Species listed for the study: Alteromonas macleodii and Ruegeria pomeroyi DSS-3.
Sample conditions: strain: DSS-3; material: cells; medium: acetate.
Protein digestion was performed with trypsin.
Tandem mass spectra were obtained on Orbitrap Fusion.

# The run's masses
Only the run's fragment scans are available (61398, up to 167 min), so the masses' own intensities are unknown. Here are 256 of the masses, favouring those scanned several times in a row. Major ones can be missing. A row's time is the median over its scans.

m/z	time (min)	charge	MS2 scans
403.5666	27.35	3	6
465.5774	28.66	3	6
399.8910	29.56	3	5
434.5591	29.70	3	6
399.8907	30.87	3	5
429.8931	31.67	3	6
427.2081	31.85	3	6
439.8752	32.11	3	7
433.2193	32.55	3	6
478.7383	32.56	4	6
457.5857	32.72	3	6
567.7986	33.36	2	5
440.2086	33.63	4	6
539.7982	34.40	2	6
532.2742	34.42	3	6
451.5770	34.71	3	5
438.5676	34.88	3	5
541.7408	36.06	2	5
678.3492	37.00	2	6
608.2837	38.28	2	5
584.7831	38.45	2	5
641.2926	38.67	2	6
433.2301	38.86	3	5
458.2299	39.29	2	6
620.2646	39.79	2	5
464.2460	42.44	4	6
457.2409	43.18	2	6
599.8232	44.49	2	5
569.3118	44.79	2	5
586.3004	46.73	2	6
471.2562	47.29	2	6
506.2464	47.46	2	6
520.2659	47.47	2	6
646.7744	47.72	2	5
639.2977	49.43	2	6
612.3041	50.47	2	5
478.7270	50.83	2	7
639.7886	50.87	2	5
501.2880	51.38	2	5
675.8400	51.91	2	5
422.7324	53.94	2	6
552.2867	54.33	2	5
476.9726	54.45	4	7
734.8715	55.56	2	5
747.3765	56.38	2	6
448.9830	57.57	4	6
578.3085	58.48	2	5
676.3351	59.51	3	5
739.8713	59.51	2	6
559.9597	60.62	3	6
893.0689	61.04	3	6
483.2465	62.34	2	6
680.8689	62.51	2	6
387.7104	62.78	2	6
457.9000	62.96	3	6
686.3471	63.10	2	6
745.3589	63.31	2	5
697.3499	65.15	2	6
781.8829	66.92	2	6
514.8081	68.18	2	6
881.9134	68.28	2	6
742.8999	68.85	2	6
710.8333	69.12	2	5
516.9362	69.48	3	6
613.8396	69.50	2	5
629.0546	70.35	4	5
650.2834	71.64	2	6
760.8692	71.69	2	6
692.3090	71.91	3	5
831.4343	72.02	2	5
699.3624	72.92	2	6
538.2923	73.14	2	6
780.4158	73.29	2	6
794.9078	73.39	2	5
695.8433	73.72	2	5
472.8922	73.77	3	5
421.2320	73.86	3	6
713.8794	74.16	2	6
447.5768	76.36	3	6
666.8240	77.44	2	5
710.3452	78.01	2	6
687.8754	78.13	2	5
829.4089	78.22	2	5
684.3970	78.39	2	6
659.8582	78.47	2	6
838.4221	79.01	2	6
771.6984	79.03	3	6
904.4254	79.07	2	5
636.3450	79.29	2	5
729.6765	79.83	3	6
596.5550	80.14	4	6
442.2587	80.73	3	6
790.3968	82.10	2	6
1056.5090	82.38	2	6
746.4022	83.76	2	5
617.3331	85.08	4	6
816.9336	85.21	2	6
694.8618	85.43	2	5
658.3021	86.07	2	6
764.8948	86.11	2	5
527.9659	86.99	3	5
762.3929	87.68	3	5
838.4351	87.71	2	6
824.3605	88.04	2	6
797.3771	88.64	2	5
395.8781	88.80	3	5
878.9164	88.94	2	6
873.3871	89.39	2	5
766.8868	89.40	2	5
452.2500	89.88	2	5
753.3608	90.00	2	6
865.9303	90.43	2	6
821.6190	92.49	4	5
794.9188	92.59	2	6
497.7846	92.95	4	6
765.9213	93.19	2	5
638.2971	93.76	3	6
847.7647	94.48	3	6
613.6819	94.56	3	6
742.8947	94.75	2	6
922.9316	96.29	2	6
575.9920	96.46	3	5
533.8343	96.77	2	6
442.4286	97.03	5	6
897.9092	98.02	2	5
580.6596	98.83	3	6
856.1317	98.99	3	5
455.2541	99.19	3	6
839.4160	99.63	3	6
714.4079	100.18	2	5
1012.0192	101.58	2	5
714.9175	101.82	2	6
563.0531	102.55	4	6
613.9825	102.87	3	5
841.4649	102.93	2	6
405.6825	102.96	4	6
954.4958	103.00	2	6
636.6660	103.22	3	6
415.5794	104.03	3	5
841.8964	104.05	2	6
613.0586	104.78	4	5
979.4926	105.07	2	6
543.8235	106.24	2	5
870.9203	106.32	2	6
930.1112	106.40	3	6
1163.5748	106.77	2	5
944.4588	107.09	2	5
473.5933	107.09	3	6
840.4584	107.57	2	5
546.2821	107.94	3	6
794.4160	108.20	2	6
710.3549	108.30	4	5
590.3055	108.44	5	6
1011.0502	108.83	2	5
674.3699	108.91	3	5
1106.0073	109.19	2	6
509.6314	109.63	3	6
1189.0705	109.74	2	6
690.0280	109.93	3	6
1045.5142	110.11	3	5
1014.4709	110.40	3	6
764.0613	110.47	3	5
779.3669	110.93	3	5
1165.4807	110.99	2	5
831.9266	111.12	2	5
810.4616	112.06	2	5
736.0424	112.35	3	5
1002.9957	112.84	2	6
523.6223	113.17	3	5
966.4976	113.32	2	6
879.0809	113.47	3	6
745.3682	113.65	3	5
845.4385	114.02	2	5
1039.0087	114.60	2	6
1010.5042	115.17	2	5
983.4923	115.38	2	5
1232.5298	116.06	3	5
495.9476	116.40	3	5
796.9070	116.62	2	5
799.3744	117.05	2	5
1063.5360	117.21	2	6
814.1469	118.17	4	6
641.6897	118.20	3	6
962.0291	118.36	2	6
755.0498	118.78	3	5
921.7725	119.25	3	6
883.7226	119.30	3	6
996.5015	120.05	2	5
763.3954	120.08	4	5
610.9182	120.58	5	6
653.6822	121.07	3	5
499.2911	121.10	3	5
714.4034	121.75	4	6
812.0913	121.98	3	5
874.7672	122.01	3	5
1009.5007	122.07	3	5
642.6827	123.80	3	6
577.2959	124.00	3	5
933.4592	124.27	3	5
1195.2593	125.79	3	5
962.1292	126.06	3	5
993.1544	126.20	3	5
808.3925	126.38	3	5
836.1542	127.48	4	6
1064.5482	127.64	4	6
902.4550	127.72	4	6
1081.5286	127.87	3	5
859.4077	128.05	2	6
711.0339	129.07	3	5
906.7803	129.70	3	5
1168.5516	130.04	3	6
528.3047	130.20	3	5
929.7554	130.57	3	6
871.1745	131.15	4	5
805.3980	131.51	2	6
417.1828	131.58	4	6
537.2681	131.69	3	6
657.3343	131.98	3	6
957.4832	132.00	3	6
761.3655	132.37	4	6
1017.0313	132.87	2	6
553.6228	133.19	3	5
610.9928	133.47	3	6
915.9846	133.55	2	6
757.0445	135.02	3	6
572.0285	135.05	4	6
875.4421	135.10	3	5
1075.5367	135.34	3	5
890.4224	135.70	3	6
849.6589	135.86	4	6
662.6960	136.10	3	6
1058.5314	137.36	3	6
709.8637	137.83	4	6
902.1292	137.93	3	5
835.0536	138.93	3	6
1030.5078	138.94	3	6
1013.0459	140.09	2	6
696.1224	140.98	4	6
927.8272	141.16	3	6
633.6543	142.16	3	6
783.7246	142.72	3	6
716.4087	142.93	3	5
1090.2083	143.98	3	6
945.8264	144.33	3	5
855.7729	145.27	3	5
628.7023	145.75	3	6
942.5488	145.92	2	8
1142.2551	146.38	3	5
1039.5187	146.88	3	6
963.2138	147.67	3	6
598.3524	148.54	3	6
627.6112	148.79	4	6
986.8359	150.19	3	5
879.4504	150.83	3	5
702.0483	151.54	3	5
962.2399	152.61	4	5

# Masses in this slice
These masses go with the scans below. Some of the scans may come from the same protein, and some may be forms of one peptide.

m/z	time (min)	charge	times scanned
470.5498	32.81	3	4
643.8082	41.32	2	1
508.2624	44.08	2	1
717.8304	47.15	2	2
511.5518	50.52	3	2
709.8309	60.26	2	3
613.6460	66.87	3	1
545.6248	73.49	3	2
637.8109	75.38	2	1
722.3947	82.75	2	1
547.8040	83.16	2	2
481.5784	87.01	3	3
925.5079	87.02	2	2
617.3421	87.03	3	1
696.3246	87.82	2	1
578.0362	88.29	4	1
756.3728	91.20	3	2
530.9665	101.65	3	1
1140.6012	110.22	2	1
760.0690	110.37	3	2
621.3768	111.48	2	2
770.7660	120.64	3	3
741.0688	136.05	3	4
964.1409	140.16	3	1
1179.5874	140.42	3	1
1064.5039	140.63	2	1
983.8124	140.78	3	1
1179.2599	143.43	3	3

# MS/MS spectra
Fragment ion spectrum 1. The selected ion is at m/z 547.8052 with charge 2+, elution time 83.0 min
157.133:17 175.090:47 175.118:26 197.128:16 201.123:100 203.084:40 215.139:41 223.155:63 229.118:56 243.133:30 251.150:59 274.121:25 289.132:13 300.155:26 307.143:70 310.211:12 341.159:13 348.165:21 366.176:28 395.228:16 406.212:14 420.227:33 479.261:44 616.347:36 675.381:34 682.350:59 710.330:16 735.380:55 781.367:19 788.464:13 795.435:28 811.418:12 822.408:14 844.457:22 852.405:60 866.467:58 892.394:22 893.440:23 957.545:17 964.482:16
Peak assignments: y2 +C[Carbamidomethyl]K = 307.143 | y3 +L = 420.227 | y5 +PV = 616.347 | y7 +DL = 844.457 | y8 +L = 957.545 | b2 +HL = 251.150 | b3 +D = 366.176 | b4 +L = 479.261 | b6 +PV = 675.381 | b7 +L = 788.464 | y2-18 = 289.132 | b3-18 = 348.165 | a2 = 223.155 | LPV internal = 310.211
Peptide: HLDLPVLC[Carbamidomethyl]K (confident, 99%)
Probably mixed in: MAASPGWFTK (2+, m/z 548.27): b2 = 203.084 | b3 = 274.121 | y3 = 395.228 | y6 = 735.380 | y7 = 822.408 | y9 = 964.482

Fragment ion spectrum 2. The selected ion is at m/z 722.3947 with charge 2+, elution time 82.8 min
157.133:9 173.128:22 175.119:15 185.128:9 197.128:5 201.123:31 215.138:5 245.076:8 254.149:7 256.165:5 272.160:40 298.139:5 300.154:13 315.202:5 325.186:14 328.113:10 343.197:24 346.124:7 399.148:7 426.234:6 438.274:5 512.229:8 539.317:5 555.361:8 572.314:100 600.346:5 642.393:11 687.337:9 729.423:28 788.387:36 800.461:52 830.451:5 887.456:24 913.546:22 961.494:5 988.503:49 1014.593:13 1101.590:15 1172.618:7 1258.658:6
Peak assignments: y1 +R = 175.119 | y6 = 572.314 | y7 +D = 687.337 | y8 +T = 788.387 | y9 +V = 887.456 | y10 +T = 988.503 | y11 +L = 1101.590 | y12 +A = 1172.618 | b2 +SL = 201.123 | b3 +A = 272.160 | b4 +A = 343.197 | b3-18 = 254.149 | b4-18 = 325.186 | b5-18 = 438.274 | b6-18 = 539.317 | a2 = 173.128 | a4 = 315.202 | LT-18 internal = 197.128 | LT internal = 215.138 | LAA internal = 256.165
Peptide: SLAALTVTDPASAAR (confident, 99%)
Probably mixed in: LADETIASSPLAVR (2+, m/z 721.89): b2 = 185.128 | b3 = 300.154 | y5 = 555.361 | y6 = 642.393 | y7 = 729.423 | y8 = 800.461 | y9 = 913.546 | y10 = 1014.593 | y12 = 1258.658

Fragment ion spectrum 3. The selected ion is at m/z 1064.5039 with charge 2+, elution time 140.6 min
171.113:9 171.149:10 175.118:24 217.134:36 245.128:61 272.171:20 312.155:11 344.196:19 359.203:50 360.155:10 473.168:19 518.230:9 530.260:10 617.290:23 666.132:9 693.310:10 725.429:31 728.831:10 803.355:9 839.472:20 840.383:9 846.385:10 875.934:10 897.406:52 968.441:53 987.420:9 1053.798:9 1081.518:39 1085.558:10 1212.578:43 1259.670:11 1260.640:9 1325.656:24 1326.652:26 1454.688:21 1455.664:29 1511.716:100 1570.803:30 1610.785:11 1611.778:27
Peak assignments: y1 +R = 175.118 | y2 +P = 272.171 | y5 +NFC[Carbamidomethyl] = 693.310 | y6 +F = 840.383 | y7 +G = 897.406 | y8 +A = 968.441 | y9 +L = 1081.518 | y10 +M = 1212.578 | y11 +L = 1325.656 | y12 +E = 1454.688 | y13 +G = 1511.716 | y14 +V = 1610.785 | b5 = 518.230 | b6 +V = 617.290 | b8 +GE = 803.355 | PF-28 internal = 217.134 | PF internal = 245.128 | PFV internal = 344.196 | DPF internal = 360.155 | PFVGE internal = 530.260 | y11 isotope = 1326.652
Peptide: GTDPFVGELMLAGFNFC[Carbamidomethyl]PR (confident, 99%)

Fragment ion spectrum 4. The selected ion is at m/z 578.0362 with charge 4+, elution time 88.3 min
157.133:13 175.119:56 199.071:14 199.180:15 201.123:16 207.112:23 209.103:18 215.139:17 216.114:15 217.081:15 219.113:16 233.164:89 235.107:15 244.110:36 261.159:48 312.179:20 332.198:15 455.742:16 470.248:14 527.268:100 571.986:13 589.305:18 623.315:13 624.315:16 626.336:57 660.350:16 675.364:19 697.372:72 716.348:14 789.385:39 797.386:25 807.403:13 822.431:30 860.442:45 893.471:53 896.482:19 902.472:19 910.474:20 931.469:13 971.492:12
Peak assignments: y1 +R = 175.119 | y2 +H = 312.179 | y4 +GT = 470.248 | y5 +G = 527.268 | y6 +V = 626.336 | y7 +A = 697.372 | y8 +Y = 860.442 | y9 +A = 931.469 | b7 = 807.403 | b5-18 = 589.305 | b6-18 = 660.350 | b7-18 = 789.385 | b8-18 = 902.472 | b14-18^2 = 716.348 | SE-18 internal = 199.071 | LS internal = 201.123 | AY-28 internal = 207.112 | HA internal = 209.103 | SE internal = 217.081 | AY internal = 235.107
Peptide: ENLLHAELSEGANAYAVGGTHR (probable, 90%)

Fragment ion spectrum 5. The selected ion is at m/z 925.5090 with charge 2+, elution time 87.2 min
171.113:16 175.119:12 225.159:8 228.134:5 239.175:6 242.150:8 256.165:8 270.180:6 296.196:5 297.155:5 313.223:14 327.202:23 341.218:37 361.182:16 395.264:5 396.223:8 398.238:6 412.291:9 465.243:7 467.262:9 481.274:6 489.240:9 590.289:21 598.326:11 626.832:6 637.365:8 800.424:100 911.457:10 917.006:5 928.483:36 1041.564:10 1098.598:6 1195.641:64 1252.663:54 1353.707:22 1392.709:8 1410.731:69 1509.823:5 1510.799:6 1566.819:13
Peak assignments: y1 +R = 175.119 | y3 +GE = 361.182 | y4 +Q = 489.240 | y5 +T = 590.289 | y7 +PI = 800.424 | y8 +Q = 928.483 | y9 +L = 1041.564 | y10 +G = 1098.598 | y11 +P = 1195.641 | y11^2 = 598.326 | y12 +G = 1252.663 | y12^2 = 626.832 | y13 +T = 1353.707 | y14 +G = 1410.731 | y16 +GV = 1566.819 | b2 +VA = 171.113 | b4 +IG = 341.218 | y8-17 = 911.457 | y14-18 = 1392.709 | b8-18 = 637.365 | a4 = 313.223 | LQ internal = 242.150 | IGV internal = 270.180 | IGVG internal = 327.202 | PGLQ internal = 396.223
Peptide: VAIGVGTGPGLQPITQGER (confident, 99%)

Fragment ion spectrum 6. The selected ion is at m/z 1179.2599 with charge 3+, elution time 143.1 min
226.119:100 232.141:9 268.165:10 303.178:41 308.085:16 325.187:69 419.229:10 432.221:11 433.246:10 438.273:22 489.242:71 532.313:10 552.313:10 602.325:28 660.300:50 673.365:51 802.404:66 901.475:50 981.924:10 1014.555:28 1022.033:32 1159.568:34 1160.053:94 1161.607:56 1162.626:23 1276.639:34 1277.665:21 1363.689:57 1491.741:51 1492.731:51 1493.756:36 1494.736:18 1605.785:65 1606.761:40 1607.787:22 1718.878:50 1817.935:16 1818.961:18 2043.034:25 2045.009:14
Peak assignments: y2 +GR = 232.141 | y3 +A = 303.178 | y4 +E = 432.221 | y5 +G = 489.242 | y6 +L = 602.325 | y7 +A = 673.365 | y8 +E = 802.404 | y9 +V = 901.475 | y10 +L = 1014.555 | y12 +DF = 1276.639 | y13 +S = 1363.689 | y15 +GA = 1491.741 | y16 +N = 1605.785 | y17 +I = 1718.878 | y20 +PQV = 2043.034 | y20^2 = 1022.033 | b4 = 433.246 | b5 +V = 532.313 | b17 = 1817.935 | b19 +IN = 2045.009 | b3-18 = 268.165 | QP internal = 226.119 | PQV internal = 325.187 | TAFV internal = 419.229 | PQVI internal = 438.273 | PQVIN internal = 552.313 | PDFTAQ internal = 660.300
Peptide: LTAFVNSTPDFTAQPQVINGASDFLVEALGEAGR (confident, 99%)

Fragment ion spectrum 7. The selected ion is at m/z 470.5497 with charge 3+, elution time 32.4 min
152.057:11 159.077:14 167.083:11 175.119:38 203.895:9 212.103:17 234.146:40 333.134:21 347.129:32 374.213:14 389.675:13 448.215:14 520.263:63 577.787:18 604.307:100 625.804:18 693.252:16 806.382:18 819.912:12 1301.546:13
Peak assignments: y1 +R = 175.119 | y4 +TGD = 448.215 | y6 +GV = 604.307 | b6 = 693.252 | b6^2 = 347.129 | TG internal = 159.077
Peptide: GSNHC[Carbamidomethyl]HIGVTGDR (probable, 90%)

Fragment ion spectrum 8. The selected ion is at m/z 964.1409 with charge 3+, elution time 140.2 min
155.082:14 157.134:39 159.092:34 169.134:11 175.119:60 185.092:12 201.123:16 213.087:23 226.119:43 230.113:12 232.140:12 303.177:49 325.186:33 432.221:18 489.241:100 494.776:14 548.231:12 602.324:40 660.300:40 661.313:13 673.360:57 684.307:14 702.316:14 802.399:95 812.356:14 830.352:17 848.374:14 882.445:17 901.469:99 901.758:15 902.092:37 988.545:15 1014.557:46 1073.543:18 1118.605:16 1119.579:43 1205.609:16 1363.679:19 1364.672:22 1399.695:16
Relative to scan 6, the neutral mass is about 645.36 Da lighter. Shared peaks include that scan's y4, y5, y6, y7, y8, y9, y10 and y13.
Peak assignments: y1 +R = 175.119 | y2 +G = 232.140 | y3 +A = 303.177 | y4 +E = 432.221 | y5 +G = 489.241 | y6 +L = 602.324 | y7 +A = 673.360 | y8 +E = 802.399 | y9 +V = 901.469 | y10 +L = 1014.557 | y13 +SDF = 1363.679 | b5 = 548.231 | b8 +TAQ = 848.374 | b13 = 1399.695 | b7-18 = 702.316 | PD-28 internal = 185.092 | PD internal = 213.087 | QP internal = 226.119 | PQV internal = 325.186 | PDFTAQ internal = 660.300 | y13 isotope = 1364.672
Peptide: STPDFTAQPQVINGASDFLVEALGEAGR (confident, 99%)

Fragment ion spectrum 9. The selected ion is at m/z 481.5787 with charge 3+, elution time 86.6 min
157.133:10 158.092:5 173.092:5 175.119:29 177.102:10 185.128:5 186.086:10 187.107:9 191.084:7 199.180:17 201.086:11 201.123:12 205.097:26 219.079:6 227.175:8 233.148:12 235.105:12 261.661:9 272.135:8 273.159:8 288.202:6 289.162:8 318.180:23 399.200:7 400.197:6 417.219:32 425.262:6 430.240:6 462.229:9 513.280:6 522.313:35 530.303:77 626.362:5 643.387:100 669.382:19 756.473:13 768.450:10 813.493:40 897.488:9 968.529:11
Peak assignments: y1 +R = 175.119 | y2 +L = 288.202 | y3 +H = 425.262 | y4 +P = 522.313 | y4^2 = 261.661 | y5 +F = 669.382 | y6 +V = 768.450 | y7 +E = 897.488 | y8 +A = 968.529 | y1-17 = 158.092
Peptide: AGQSMAEVFPHLR (confident, 99%)

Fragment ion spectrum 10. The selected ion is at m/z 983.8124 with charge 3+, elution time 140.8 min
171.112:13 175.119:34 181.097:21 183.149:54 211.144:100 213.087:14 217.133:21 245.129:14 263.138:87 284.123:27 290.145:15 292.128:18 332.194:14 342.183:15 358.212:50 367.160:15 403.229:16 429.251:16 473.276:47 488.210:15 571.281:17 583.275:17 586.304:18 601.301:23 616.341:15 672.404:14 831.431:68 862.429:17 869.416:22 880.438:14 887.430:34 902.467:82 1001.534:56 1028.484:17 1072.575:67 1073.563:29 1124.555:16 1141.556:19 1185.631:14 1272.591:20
Peak assignments: y2 +FP = 263.138 | y4 +PL = 473.276 | b6 = 488.210 | b7 +L = 601.301 | b11 = 1028.484 | b12 +L = 1141.556 | b13 +M = 1272.591 | y2-18 = 245.129 | y3-18 = 358.212 | b7-18 = 583.275 | APLF internal = 429.251
Peptide: GSSGQALQNANLMLGETETTGLTMAPLFP (probable, 90%)

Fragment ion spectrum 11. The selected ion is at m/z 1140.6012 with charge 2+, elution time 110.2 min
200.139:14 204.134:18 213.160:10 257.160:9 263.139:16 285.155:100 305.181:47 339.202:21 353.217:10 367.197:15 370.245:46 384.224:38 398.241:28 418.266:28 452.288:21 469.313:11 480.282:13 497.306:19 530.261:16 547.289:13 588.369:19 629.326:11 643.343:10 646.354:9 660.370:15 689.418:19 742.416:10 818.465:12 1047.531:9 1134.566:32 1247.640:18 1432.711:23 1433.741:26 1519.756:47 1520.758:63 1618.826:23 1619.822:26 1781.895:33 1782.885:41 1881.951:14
Peak assignments: y2 +GK = 204.134 | y3 +T = 305.181 | y4 +I = 418.266 | y6 +GL = 588.369 | y7 +T = 689.418 | y8 +E = 818.465 | y10 +ND = 1047.531 | y11 +S = 1134.566 | y12 +I = 1247.640 | y15 +SGQ = 1519.756 | y16 +V = 1618.826 | y17 +Y = 1781.895 | b3 +IGN = 285.155 | b4 +I = 398.241 | b5 +V = 497.306 | b6 +Y = 660.370 | b5-17 = 480.282 | b6-17 = 643.343 | b7-17 = 742.416 | a3 = 257.160 | a4 = 370.245 | a5 = 469.313 | IV internal = 213.160 | VY internal = 263.139 | GNIV internal = 384.224 | y15 isotope = 1520.758 | y16 isotope = 1619.822 | y17 isotope = 1782.885
Peptide: IGNIVYVSGQISNDETGLITGK selected as M+2 (confident, 99%)

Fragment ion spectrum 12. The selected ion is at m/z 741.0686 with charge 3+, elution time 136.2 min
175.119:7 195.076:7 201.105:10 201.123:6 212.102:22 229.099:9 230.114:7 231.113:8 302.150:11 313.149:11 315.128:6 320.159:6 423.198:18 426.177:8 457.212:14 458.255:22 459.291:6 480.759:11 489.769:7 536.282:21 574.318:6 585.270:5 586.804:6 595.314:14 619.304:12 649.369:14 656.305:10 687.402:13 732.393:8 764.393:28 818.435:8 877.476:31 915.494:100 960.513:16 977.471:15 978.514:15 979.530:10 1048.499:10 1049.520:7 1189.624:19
Peak assignments: no ion series assigned
Peptide: none found

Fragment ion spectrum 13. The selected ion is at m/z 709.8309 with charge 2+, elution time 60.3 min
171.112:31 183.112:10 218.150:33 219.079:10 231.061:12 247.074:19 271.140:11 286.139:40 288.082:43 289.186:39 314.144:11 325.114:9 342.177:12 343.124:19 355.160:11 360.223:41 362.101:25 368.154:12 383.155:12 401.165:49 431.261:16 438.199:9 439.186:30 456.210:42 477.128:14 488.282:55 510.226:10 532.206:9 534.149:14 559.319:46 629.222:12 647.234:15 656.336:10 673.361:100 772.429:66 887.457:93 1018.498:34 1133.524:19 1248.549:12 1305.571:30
Peak assignments: y2 +AK = 218.150 | y3 +A = 289.186 | y4 +A = 360.223 | y5 +A = 431.261 | y6 +G = 488.282 | y7 +A = 559.319 | y8 +N = 673.361 | y9 +V = 772.429 | y10 +D = 887.457 | y11 +M = 1018.498 | y12 +D = 1133.524 | y13 +D = 1248.549 | y14 +G = 1305.571 | b2 +LG = 171.112 | b3 +D = 286.139 | b4 +D = 401.165 | b5 +M = 532.206 | b6 +D = 647.234 | y8-17 = 656.336 | b4-18 = 383.155 | b6-18 = 629.222 | DM-28 internal = 219.079 | DD internal = 231.061 | DM internal = 247.074 | AGAA internal = 271.140 | GDD internal = 288.082 | NAGA internal = 314.144 | VNAG internal = 342.177 | DDM internal = 362.101 | DDMD internal = 477.128
Peptide: LGDDMDVNAGAAAAK (confident, 99%)

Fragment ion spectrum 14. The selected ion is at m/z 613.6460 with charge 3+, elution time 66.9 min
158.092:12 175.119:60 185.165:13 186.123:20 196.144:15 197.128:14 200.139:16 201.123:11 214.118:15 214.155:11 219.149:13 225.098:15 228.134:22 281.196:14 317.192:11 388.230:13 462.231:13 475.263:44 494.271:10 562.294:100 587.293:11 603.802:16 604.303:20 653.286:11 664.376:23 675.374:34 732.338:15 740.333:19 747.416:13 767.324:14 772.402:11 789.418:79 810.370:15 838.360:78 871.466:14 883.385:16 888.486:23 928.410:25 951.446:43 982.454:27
Peak assignments: y1 +R = 175.119 | y3 +AA = 317.192 | y4 +A = 388.230 | y5 +S = 475.263 | y6 +S = 562.294 | y7 +L = 675.374 | y8 +N = 789.418 | y9 +V = 888.486 | b6 = 653.286 | b8 +GG = 767.324 | b9 +A = 838.360 | b10 +I = 951.446 | y1-17 = 158.092 | y8-17 = 772.402 | y9-17 = 871.466 | a9 = 810.370 | VN-28 internal = 186.123 | NL-28 internal = 200.139 | LS internal = 201.123 | VN internal = 214.118 | NL internal = 228.134
Peptide: MQAHGQGGAIVNLSSAAAR (confident, 99%)

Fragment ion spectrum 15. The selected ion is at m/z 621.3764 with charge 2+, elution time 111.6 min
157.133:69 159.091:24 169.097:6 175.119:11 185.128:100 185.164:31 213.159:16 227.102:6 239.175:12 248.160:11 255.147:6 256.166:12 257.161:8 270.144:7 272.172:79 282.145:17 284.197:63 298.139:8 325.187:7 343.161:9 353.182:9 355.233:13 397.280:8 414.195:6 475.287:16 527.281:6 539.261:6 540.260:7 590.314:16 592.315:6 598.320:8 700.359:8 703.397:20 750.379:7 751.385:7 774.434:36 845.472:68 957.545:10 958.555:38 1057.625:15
Peak assignments: y2 +TK = 248.160 | y4 +NL = 475.287 | y5 +D = 590.314 | y6 +L = 703.397 | y7 +A = 774.434 | y8 +A = 845.472 | y9 +I = 958.555 | y10 +V = 1057.625 | b2 +AI = 185.128 | b3 +V = 284.197 | b4 +I = 397.280 | a2 = 157.133 | IV-28 internal = 185.164 | IV internal = 213.159 | IAA internal = 256.166 | LDN internal = 343.161 | VIAA internal = 355.233 | ALDN internal = 414.195
Peptide: AIVIAALDNLTK (confident, 99%)

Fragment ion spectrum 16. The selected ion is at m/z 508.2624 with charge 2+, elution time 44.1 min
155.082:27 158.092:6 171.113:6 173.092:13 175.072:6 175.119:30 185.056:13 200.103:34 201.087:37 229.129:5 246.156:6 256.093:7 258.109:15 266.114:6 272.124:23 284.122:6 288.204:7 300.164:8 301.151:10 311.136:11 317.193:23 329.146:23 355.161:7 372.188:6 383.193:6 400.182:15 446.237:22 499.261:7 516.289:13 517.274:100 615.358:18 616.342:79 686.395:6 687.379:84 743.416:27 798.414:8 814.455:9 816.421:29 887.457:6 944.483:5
Peak assignments: y1 +R = 175.119 | y2 +A = 246.156 | y3 +A = 317.193 | y4 +E = 446.237 | y5 +A = 517.274 | y6 +V = 616.342 | y7 +A = 687.379 | y8 +E = 816.421 | y9 +A = 887.457 | y10 +G = 944.483 | b3 +AGA = 200.103 | b4 +E = 329.146 | b5 +A = 400.182 | y1-17 = 158.092 | y2-17 = 229.129 | y3-17 = 300.164 | y8-18 = 798.414 | b4-18 = 311.136 | a4 = 301.151 | a5 = 372.188 | AV internal = 171.113 | AE-28 internal = 173.092 | AE internal = 201.087 | GAE internal = 258.109 | AEA internal = 272.124
Peptide: AGAEAVAEAAR (confident, 99%)

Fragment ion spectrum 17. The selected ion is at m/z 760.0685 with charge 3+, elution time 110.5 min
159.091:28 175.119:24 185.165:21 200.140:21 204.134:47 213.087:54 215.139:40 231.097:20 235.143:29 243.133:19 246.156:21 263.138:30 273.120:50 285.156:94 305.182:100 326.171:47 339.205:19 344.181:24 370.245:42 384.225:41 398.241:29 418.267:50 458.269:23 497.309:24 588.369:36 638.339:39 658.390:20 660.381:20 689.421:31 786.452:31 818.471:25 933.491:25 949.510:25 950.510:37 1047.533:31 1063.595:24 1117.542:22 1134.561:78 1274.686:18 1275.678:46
Peak assignments: y2 +GK = 204.134 | y3 +T = 305.182 | y4 +I = 418.267 | y6 +GL = 588.369 | y7 +T = 689.421 | y8 +E = 818.471 | y9 +D = 933.491 | y10 +N = 1047.533 | y11 +S = 1134.561 | b3 +IGN = 285.156 | b4 +I = 398.241 | b5 +V = 497.309 | b6 +Y = 660.381 | y11-17 = 1117.542 | a4 = 370.245 | ET-18 internal = 213.087 | IT internal = 215.139 | ET internal = 231.097 | VY-28 internal = 235.143 | VY internal = 263.138 | SGQ internal = 273.120 | GNIV internal = 384.225
Peptide: IGNIVYVSGQISNDETGLITGK (confident, 99%)

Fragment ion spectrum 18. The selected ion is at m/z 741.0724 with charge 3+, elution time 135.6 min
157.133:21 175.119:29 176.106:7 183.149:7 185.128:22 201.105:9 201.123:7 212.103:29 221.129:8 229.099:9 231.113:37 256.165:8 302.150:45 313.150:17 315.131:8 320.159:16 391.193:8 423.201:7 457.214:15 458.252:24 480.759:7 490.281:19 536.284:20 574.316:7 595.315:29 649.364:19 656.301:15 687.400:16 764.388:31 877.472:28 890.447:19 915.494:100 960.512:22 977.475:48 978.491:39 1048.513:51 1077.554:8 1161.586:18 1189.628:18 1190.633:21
Peak assignments: no ion series assigned
Peptide: unknown

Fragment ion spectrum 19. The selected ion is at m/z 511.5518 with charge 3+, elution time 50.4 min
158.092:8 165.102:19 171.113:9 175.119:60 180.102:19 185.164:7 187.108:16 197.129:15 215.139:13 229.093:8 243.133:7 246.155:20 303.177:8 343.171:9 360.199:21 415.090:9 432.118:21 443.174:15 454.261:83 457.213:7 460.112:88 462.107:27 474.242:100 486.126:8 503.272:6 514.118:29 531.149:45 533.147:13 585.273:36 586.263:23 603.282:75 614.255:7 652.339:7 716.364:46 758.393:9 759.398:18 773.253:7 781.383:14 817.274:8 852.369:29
Peak assignments: no ion series assigned
Peptide: no reliable match

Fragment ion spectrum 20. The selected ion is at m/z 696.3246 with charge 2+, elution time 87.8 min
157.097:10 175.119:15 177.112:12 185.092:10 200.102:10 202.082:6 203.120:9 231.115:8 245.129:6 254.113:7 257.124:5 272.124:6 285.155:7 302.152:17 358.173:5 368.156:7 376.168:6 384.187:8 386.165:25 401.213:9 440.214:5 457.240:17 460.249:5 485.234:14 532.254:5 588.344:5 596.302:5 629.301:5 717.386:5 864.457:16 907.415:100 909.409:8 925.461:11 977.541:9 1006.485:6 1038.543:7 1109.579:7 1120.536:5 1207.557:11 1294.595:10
Peak assignments: no ion series assigned
Peptide: no confident match

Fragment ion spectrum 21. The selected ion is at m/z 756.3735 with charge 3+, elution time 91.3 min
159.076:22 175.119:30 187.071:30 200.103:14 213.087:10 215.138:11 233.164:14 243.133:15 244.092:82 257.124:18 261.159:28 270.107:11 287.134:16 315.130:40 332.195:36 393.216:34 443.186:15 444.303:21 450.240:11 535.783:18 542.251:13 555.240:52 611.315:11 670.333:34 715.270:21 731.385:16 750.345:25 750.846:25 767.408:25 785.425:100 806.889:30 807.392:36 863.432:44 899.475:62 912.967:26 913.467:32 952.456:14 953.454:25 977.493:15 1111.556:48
Peak assignments: y1 +R = 175.119 | y3 +IR = 444.303 | y6 +PED = 785.425 | y6^2 = 393.216 | y9^2 +VAD = 535.783 | y12^2 +PGD = 670.333 | y13^2 +C[Carbamidomethyl] = 750.345 | y14^2 +L = 806.889 | y15^2 +I = 863.432 | y16^2 +V = 912.967 | b2 +DA = 187.071 | b3 +G = 244.092 | b4 +A = 315.130 | b5 +Q = 443.186 | b6 +V = 542.251 | y6-18 = 767.408 | a2 = 159.076 | a4 = 287.134 | AQ internal = 200.103 | DP internal = 213.087 | GAQ internal = 257.124 | PGD internal = 270.107 | PGDVAD internal = 555.240 | PEDIR internal = 611.315 | y13^2 isotope = 750.846 | y14^2 isotope = 807.392 | y16^2 isotope = 913.467
Peptide: DAGAQVILC[Carbamidomethyl]PGDVADPEDIRR (confident, 99%)

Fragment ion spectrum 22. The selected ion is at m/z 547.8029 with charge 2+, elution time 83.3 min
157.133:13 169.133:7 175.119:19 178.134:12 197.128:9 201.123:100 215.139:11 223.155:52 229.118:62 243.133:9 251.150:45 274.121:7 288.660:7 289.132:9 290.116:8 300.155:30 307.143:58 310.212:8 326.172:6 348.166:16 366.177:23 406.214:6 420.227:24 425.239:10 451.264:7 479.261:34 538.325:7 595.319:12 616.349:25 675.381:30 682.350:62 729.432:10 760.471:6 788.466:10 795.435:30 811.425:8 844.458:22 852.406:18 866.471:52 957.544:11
The same precursor as scan 1 and at about the same time. Shared peaks include scan 1's b4, b6, b7, y2, y3, y5, y7 and y8.
Peak assignments: y2 +C[Carbamidomethyl]K = 307.143 | y3 +L = 420.227 | y5 +PV = 616.349 | y6 +L = 729.432 | y7 +D = 844.458 | y8 +L = 957.544 | b2 +HL = 251.150 | b3 +D = 366.177 | b4 +L = 479.261 | b5^2 +P = 288.660 | b6 +V = 675.381 | b7 +L = 788.466 | y2-18 = 289.132 | y2-17 = 290.116 | b3-18 = 348.166 | a2 = 223.155 | a4 = 451.264 | a7 = 760.471 | PV-28 internal = 169.133 | PV internal = 197.128 | LD-28 internal = 201.123 | LD internal = 229.118 | LC[Carbamidomethyl] internal = 274.121 | LPV internal = 310.212 | DLP internal = 326.172 | DLPV internal = 425.239
Peptide: HLDLPVLC[Carbamidomethyl]K (confident, 99%)

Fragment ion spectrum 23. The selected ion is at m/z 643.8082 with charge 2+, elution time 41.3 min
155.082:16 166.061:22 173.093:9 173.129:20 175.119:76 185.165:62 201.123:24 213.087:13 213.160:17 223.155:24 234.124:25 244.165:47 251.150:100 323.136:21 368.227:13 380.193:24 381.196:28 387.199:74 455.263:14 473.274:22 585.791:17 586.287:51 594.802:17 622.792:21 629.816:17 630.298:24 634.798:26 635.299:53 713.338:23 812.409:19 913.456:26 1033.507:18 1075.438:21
Peak assignments: no ion series assigned
Peptide: no reliable match

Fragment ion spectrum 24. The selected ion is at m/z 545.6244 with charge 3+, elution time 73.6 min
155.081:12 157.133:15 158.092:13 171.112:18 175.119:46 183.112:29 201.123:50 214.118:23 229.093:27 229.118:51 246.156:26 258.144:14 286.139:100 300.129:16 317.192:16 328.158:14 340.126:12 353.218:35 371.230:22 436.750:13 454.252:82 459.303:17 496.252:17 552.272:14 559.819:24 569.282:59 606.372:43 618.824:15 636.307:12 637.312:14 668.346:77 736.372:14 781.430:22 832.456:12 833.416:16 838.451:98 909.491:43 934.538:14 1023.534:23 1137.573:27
Peak assignments: y1 +R = 175.119 | y2 +A = 246.156 | y3 +A = 317.192 | y4 +H = 454.252 | y5 +D = 569.282 | y6 +V = 668.346 | y7 +I = 781.430 | y8 +G = 838.451 | y9 +A = 909.491 | y10 +N = 1023.534 | y11 +N = 1137.573 | y12^2 +V = 618.824 | b2 +LD = 229.118 | b3 +G = 286.139 | y1-17 = 158.092 | a2 = 201.123 | a3 = 258.144 | GL internal = 171.112 | VN internal = 214.118 | NN internal = 229.093 | NNA internal = 300.129 | VNN internal = 328.158
Peptide: LDGLVNNAGIVDHAAR (confident, 99%)

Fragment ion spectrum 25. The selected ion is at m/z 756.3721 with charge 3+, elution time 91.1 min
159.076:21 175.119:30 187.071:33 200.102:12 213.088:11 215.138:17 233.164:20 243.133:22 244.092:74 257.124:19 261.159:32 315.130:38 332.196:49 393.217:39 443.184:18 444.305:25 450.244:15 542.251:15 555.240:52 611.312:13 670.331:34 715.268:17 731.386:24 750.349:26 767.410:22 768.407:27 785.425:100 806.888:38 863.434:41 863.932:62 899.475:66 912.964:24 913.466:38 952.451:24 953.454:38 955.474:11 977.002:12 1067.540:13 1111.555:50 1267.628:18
Same precursor as scan 21 and at about the same time. Recurring here: that scan's y3, y6, y6^2, y12^2, y13^2, y14^2, y15^2 and y16^2.
Peak assignments: y1 +R = 175.119 | y3 +IR = 444.305 | y6 +PED = 785.425 | y6^2 = 393.217 | y12^2 = 670.331 | y13^2 +C[Carbamidomethyl] = 750.349 | y14^2 +L = 806.888 | y15^2 +I = 863.434 | y16^2 +V = 912.964 | y17^2 +Q = 977.002 | b2 +DA = 187.071 | b3 +G = 244.092 | b4 +A = 315.130 | b5 +Q = 443.184 | b6 +V = 542.251 | y6-18 = 767.410 | y6-17 = 768.407 | y20-18^2 = 1067.540 | a2 = 159.076 | AQ internal = 200.102 | DP internal = 213.088 | GAQ internal = 257.124 | PGDVAD internal = 555.240 | PEDIR internal = 611.312 | y15^2 isotope = 863.932 | y16^2 isotope = 913.466
Peptide: DAGAQVILC[Carbamidomethyl]PGDVADPEDIRR (confident, 99%)

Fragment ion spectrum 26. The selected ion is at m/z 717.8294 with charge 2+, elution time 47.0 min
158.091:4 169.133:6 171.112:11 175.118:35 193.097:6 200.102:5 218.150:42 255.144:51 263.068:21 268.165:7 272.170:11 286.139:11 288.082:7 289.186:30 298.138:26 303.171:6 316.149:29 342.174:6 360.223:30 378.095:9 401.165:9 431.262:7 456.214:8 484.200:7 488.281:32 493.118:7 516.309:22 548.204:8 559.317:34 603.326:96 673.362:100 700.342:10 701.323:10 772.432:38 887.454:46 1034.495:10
Compared with scan 13, this peptide measures about 16.00 Da heavier. Shared peaks include that scan's y3, y4, y5, y6, y7, y8, y9 and y10. Shifted by that mass: that scan's b5 to 548.204, y11 to 1034.495.
Peak assignments: y2 +AK = 218.150 | y3 +A = 289.186 | y4 +A = 360.223 | y5 +A = 431.262 | y6 +G = 488.281 | y7 +A = 559.317 | y8 +N = 673.362 | y9 +V = 772.432 | y10 +D = 887.454 | y11 +M[Oxidation] = 1034.495 | b2 +LG = 171.112 | b3 +D = 286.139 | b4 +D = 401.165 | b5 +M[Oxidation] = 548.204 | b5-64 = 484.200 | AGA internal = 200.102 | DM[Oxidation] internal = 263.068 | GDD internal = 288.082 | VNAG internal = 342.174 | DDM[Oxidation] internal = 378.095 | DDM[Oxidation]D internal = 493.118
Peptide: LGDDM[Oxidation]DVNAGAAAAK (confident, 99%)

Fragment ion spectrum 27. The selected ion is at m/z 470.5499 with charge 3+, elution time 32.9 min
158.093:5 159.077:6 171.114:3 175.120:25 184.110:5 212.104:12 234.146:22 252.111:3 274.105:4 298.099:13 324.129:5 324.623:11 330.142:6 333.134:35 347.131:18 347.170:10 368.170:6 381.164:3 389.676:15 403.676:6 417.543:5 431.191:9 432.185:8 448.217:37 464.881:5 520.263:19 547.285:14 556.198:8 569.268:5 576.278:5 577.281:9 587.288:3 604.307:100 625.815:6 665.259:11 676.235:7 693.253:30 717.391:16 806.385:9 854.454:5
Same precursor as scan 7. Shared peaks include scan 7's b6, b6^2, y1, y4 and y6.
Peak assignments: y1 +R = 175.120 | y3 +GD = 347.170 | y4 +T = 448.217 | y5 +V = 547.285 | y6 +G = 604.307 | y7 +I = 717.391 | y8 +H = 854.454 | y10^2 +HC[Carbamidomethyl] = 576.278 | b5 = 556.198 | b6 +H = 693.253 | b6^2 = 347.131 | b7^2 +I = 403.676 | b8^2 +G = 432.185 | y1-17 = 158.093 | y3-17 = 330.142 | y4-17 = 431.191 | y6-17 = 587.288 | b6-17 = 676.235 | a6 = 665.259 | precursor-17^3 = 464.881 | TG internal = 159.077 | IG internal = 171.114 | NH internal = 252.111 | TGD internal = 274.105 | HC[Carbamidomethyl] internal = 298.099
Peptide: GSNHC[Carbamidomethyl]HIGVTGDR (confident, 99%)

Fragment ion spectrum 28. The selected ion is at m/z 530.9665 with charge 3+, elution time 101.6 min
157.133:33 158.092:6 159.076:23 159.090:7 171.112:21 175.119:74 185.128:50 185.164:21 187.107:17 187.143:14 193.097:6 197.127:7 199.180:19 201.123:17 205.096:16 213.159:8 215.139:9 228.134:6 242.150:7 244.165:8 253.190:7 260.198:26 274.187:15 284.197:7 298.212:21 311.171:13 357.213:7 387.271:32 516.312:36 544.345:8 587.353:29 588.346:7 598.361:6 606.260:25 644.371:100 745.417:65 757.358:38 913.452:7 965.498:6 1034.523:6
Peak assignments: y1 +R = 175.119 | y2 +V = 274.187 | y3 +L = 387.271 | y4 +E = 516.312 | y5 +A = 587.353 | y6 +G = 644.371 | y7 +T = 745.417 | y9 +GY = 965.498 | b2 +IA = 185.128 | b3 +I = 298.212 | y1-17 = 158.092 | y10-18 = 1034.523 | a2 = 157.133 | AS internal = 159.076 | LG internal = 171.112 | LV-28 internal = 185.164 | LV internal = 213.159 | LGA internal = 242.150 | ILG internal = 284.197
Peptide: IAILGASGYTGAELVR (confident, 99%)

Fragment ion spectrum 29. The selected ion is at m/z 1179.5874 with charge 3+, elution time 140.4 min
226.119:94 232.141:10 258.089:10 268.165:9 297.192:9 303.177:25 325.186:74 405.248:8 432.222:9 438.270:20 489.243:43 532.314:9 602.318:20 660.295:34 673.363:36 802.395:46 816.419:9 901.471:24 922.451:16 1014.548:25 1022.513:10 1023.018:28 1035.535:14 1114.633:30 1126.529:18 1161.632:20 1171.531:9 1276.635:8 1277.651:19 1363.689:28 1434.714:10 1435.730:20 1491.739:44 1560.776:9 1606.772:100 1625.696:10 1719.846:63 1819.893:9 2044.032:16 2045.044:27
Against scan 6, this peptide measures about 0.98 Da heavier. Recurring here: scan 6's y6, y7, y8, y9, y10, y12, y13 and y15. Shifted by that mass, divided by the ion's charge: scan 6's y16 to 1606.772, y17 to 1719.846, y20 to 2044.032, y20^2 to 1022.513.
Peak assignments: y2 +GR = 232.141 | y3 +A = 303.177 | y4 +E = 432.222 | y5 +G = 489.243 | y6 +L = 602.318 | y7 +A = 673.363 | y8 +E = 802.395 | y9 +V = 901.471 | y10 +L = 1014.548 | y11 +F = 1161.632 | y12 +D = 1276.635 | y13 +S = 1363.689 | y14 +A = 1434.714 | y15 +G = 1491.739 | y16 +N[Deamidated] = 1606.772 | y17 +I = 1719.846 | y20 +PQV = 2044.032 | y20^2 = 1022.513 | b5 = 532.314 | b3-18 = 268.165 | b8-18 = 816.419 | QP internal = 226.119 | PQV internal = 325.186 | PQVI internal = 438.270 | PDFTAQ internal = 660.295 | y20 isotope = 2045.044
Peptide: LTAFVNSTPDFTAQPQVIN[Deamidated]GASDFLVEALGEAGR (confident, 99%)

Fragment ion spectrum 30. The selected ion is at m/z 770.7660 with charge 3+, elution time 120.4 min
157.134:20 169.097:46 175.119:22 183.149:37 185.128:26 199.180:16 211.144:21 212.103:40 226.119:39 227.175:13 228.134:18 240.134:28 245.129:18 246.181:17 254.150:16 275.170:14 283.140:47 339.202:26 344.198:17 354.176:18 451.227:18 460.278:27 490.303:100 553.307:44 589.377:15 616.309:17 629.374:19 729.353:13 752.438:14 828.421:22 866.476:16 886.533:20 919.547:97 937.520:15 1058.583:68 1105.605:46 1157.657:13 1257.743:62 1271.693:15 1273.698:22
Peak assignments: y2 +VK = 246.181 | y4 +PF = 490.303 | y5 +V = 589.377 | y6 +Y = 752.438 | y7 +N = 866.476 | y8 +A = 937.520 | y10 +PA = 1105.605 | y10^2 = 553.307 | y12 +PA = 1273.698 | b2 +LA = 185.128 | b3-18 = 254.150 | a2 = 157.134 | APA internal = 240.134 | PNA internal = 283.140 | VPF internal = 344.198 | NAPA internal = 354.176 | PNAPA internal = 451.227 | PAANYV internal = 616.309
Peptide: LASLGVTLPNAPAPAANYVPFVK (probable, 90%)
Probably mixed in: GVINVGDSIEIVGIR (2+, m/z 770.94): y1 = 175.119 | y8 = 886.533 | y10 = 1058.583 | y11 = 1157.657 | y12 = 1271.693

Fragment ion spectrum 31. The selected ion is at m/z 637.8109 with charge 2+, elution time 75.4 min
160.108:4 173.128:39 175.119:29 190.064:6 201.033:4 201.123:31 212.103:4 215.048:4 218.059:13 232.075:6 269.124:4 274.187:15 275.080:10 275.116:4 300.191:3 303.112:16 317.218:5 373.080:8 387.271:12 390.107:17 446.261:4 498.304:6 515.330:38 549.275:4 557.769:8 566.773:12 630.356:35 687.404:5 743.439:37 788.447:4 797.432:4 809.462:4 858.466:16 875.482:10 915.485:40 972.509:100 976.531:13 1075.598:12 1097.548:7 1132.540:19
Peak assignments: y1 +R = 175.119 | y2 +V = 274.187 | y3 +L = 387.271 | y4 +Q = 515.330 | y5 +D = 630.356 | y6 +L = 743.439 | y7 +D = 858.466 | y8 +G = 915.485 | y9 +G = 972.509 | y10 +C[Carbamidomethyl] = 1132.540 | y10^2 = 566.773 | b3 +AAC[Carbamidomethyl] = 303.112 | y4-17 = 498.304 | y10-18^2 = 557.769 | a3 = 275.116 | C[Carbamidomethyl]G-28 internal = 190.064 | C[Carbamidomethyl]G internal = 218.059 | AC[Carbamidomethyl] internal = 232.075 | C[Carbamidomethyl]GG internal = 275.080 | C[Carbamidomethyl]GGD internal = 390.107
Peptide: AAC[Carbamidomethyl]GGDLDQLVR (confident, 99%)

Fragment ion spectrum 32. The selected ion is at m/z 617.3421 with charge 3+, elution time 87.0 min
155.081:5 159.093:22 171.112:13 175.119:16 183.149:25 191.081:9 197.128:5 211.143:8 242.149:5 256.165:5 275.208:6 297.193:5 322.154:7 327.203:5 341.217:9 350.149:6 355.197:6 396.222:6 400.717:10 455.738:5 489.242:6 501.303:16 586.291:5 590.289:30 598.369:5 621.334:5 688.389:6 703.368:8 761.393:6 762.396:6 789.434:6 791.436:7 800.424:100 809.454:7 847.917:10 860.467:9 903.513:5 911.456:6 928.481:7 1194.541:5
Same neutral mass as scan 5, in a different charge state and at about the same time. The peaks in common include scan 5's b2, b4, y1, y4, y5, y7 and y8.
Peak assignments: y1 +R = 175.119 | y4 +QGE = 489.242 | y5 +T = 590.289 | y6 +I = 703.368 | y7 +P = 800.424 | y7^2 = 400.717 | y8 +Q = 928.481 | b2 +VA = 171.112 | b4 +IG = 341.217 | b10 = 809.454 | y8-17 = 911.456 | y8-18^2 = 455.738 | b10-18 = 791.436 | GP internal = 155.081 | PI-28 internal = 183.149 | PI internal = 211.143 | LQ internal = 242.149 | IGVG internal = 327.203 | PGLQ internal = 396.222
Peptide: VAIGVGTGPGLQPITQGER (confident, 99%)

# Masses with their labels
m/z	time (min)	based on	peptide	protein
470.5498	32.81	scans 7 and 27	GSNHC[Carbamidomethyl]HIGVTGDR	argC
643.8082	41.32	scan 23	unknown	-
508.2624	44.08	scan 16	AGAEAVAEAAR	Oxidoreductase, short chain dehydrogenase/reductase family (Q5LPK6)
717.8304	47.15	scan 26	LGDDM[Oxidation]DVNAGAAAAK	Endoribonuclease L-PSP family protein (Q5LM34)
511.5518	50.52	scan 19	unknown	-
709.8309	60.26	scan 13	LGDDMDVNAGAAAAK	Endoribonuclease L-PSP family protein (Q5LM34)
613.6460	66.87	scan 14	MQAHGQGGAIVNLSSAAAR	Oxidoreductase, short chain dehydrogenase/reductase family (Q5LPK6)
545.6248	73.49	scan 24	LDGLVNNAGIVDHAAR	Oxidoreductase, short chain dehydrogenase/reductase family (Q5LPK6)
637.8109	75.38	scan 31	AAC[Carbamidomethyl]GGDLDQLVR	Endoribonuclease L-PSP family protein (Q5LM34)
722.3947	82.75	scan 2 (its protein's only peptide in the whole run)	SLAALTVTDPASAAR	Yip1 domain-containing protein (Q5LRV8) (rests on one peptide)
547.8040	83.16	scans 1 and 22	HLDLPVLC[Carbamidomethyl]K	argC
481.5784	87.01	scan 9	AGQSMAEVFPHLR	argC
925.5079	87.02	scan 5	VAIGVGTGPGLQPITQGER	Microcystin dependent protein, putative (Q5LW60)
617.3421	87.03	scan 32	VAIGVGTGPGLQPITQGER	Microcystin dependent protein, putative (Q5LW60)
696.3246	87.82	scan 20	unknown	-
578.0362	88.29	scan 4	ENLLHAELSEGANAYAVGGTHR	argC
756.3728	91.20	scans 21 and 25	DAGAQVILC[Carbamidomethyl]PGDVADPEDIRR	Oxidoreductase, short chain dehydrogenase/reductase family (Q5LPK6)
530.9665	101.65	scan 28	IAILGASGYTGAELVR	argC
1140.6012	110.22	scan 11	IGNIVYVSGQISNDETGLITGK selected as M+2	Endoribonuclease L-PSP family protein (Q5LM34)
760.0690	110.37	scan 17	IGNIVYVSGQISNDETGLITGK	Endoribonuclease L-PSP family protein (Q5LM34)
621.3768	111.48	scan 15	AIVIAALDNLTK	argC
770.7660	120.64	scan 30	LASLGVTLPNAPAPAANYVPFVK	Endoribonuclease L-PSP family protein (Q5LM34)
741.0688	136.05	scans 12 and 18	unknown	-
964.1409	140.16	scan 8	STPDFTAQPQVINGASDFLVEALGEAGR	Endoribonuclease L-PSP family protein (Q5LM34)
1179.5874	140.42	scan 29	LTAFVNSTPDFTAQPQVIN[Deamidated]GASDFLVEALGEAGR	Endoribonuclease L-PSP family protein (Q5LM34)
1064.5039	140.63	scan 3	GTDPFVGELMLAGFNFC[Carbamidomethyl]PR	Microcystin dependent protein, putative (Q5LW60)
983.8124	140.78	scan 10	GSSGQALQNANLMLGETETTGLTMAPLFP	argC
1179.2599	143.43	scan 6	LTAFVNSTPDFTAQPQVINGASDFLVEALGEAGR	Endoribonuclease L-PSP family protein (Q5LM34)

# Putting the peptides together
- Scans 1, 4, 7, 9, 10, 15, 22, 27 and 28: 7 peptides of N-acetyl-gamma-glutamyl-phosphate reductase (argC, Q5LS92). These scans cover residues 5-20, 39-60, 189-210, 285-297 and 302-342 of its 342 residues.
- Scans 3, 5 and 32: 2 peptides of Microcystin dependent protein, putative (SPO0483, Q5LW60). These scans cover residues 29-47 and 90-108 of its 215 residues.
- Scans 6, 8, 11, 13, 17, 26, 29, 30 and 31: 6 peptides of Endoribonuclease L-PSP family protein (SPO3730, Q5LM34). These scans cover residues 7-66, 78-89 and 93-126 of its 152 residues.
- Scans 14, 16, 21, 24 and 25: 4 peptides of Oxidoreductase, short chain dehydrogenase/reductase family (SPO2842, Q5LPK6). These scans cover residues 38-69, 81-96 and 127-145 of its 246 residues.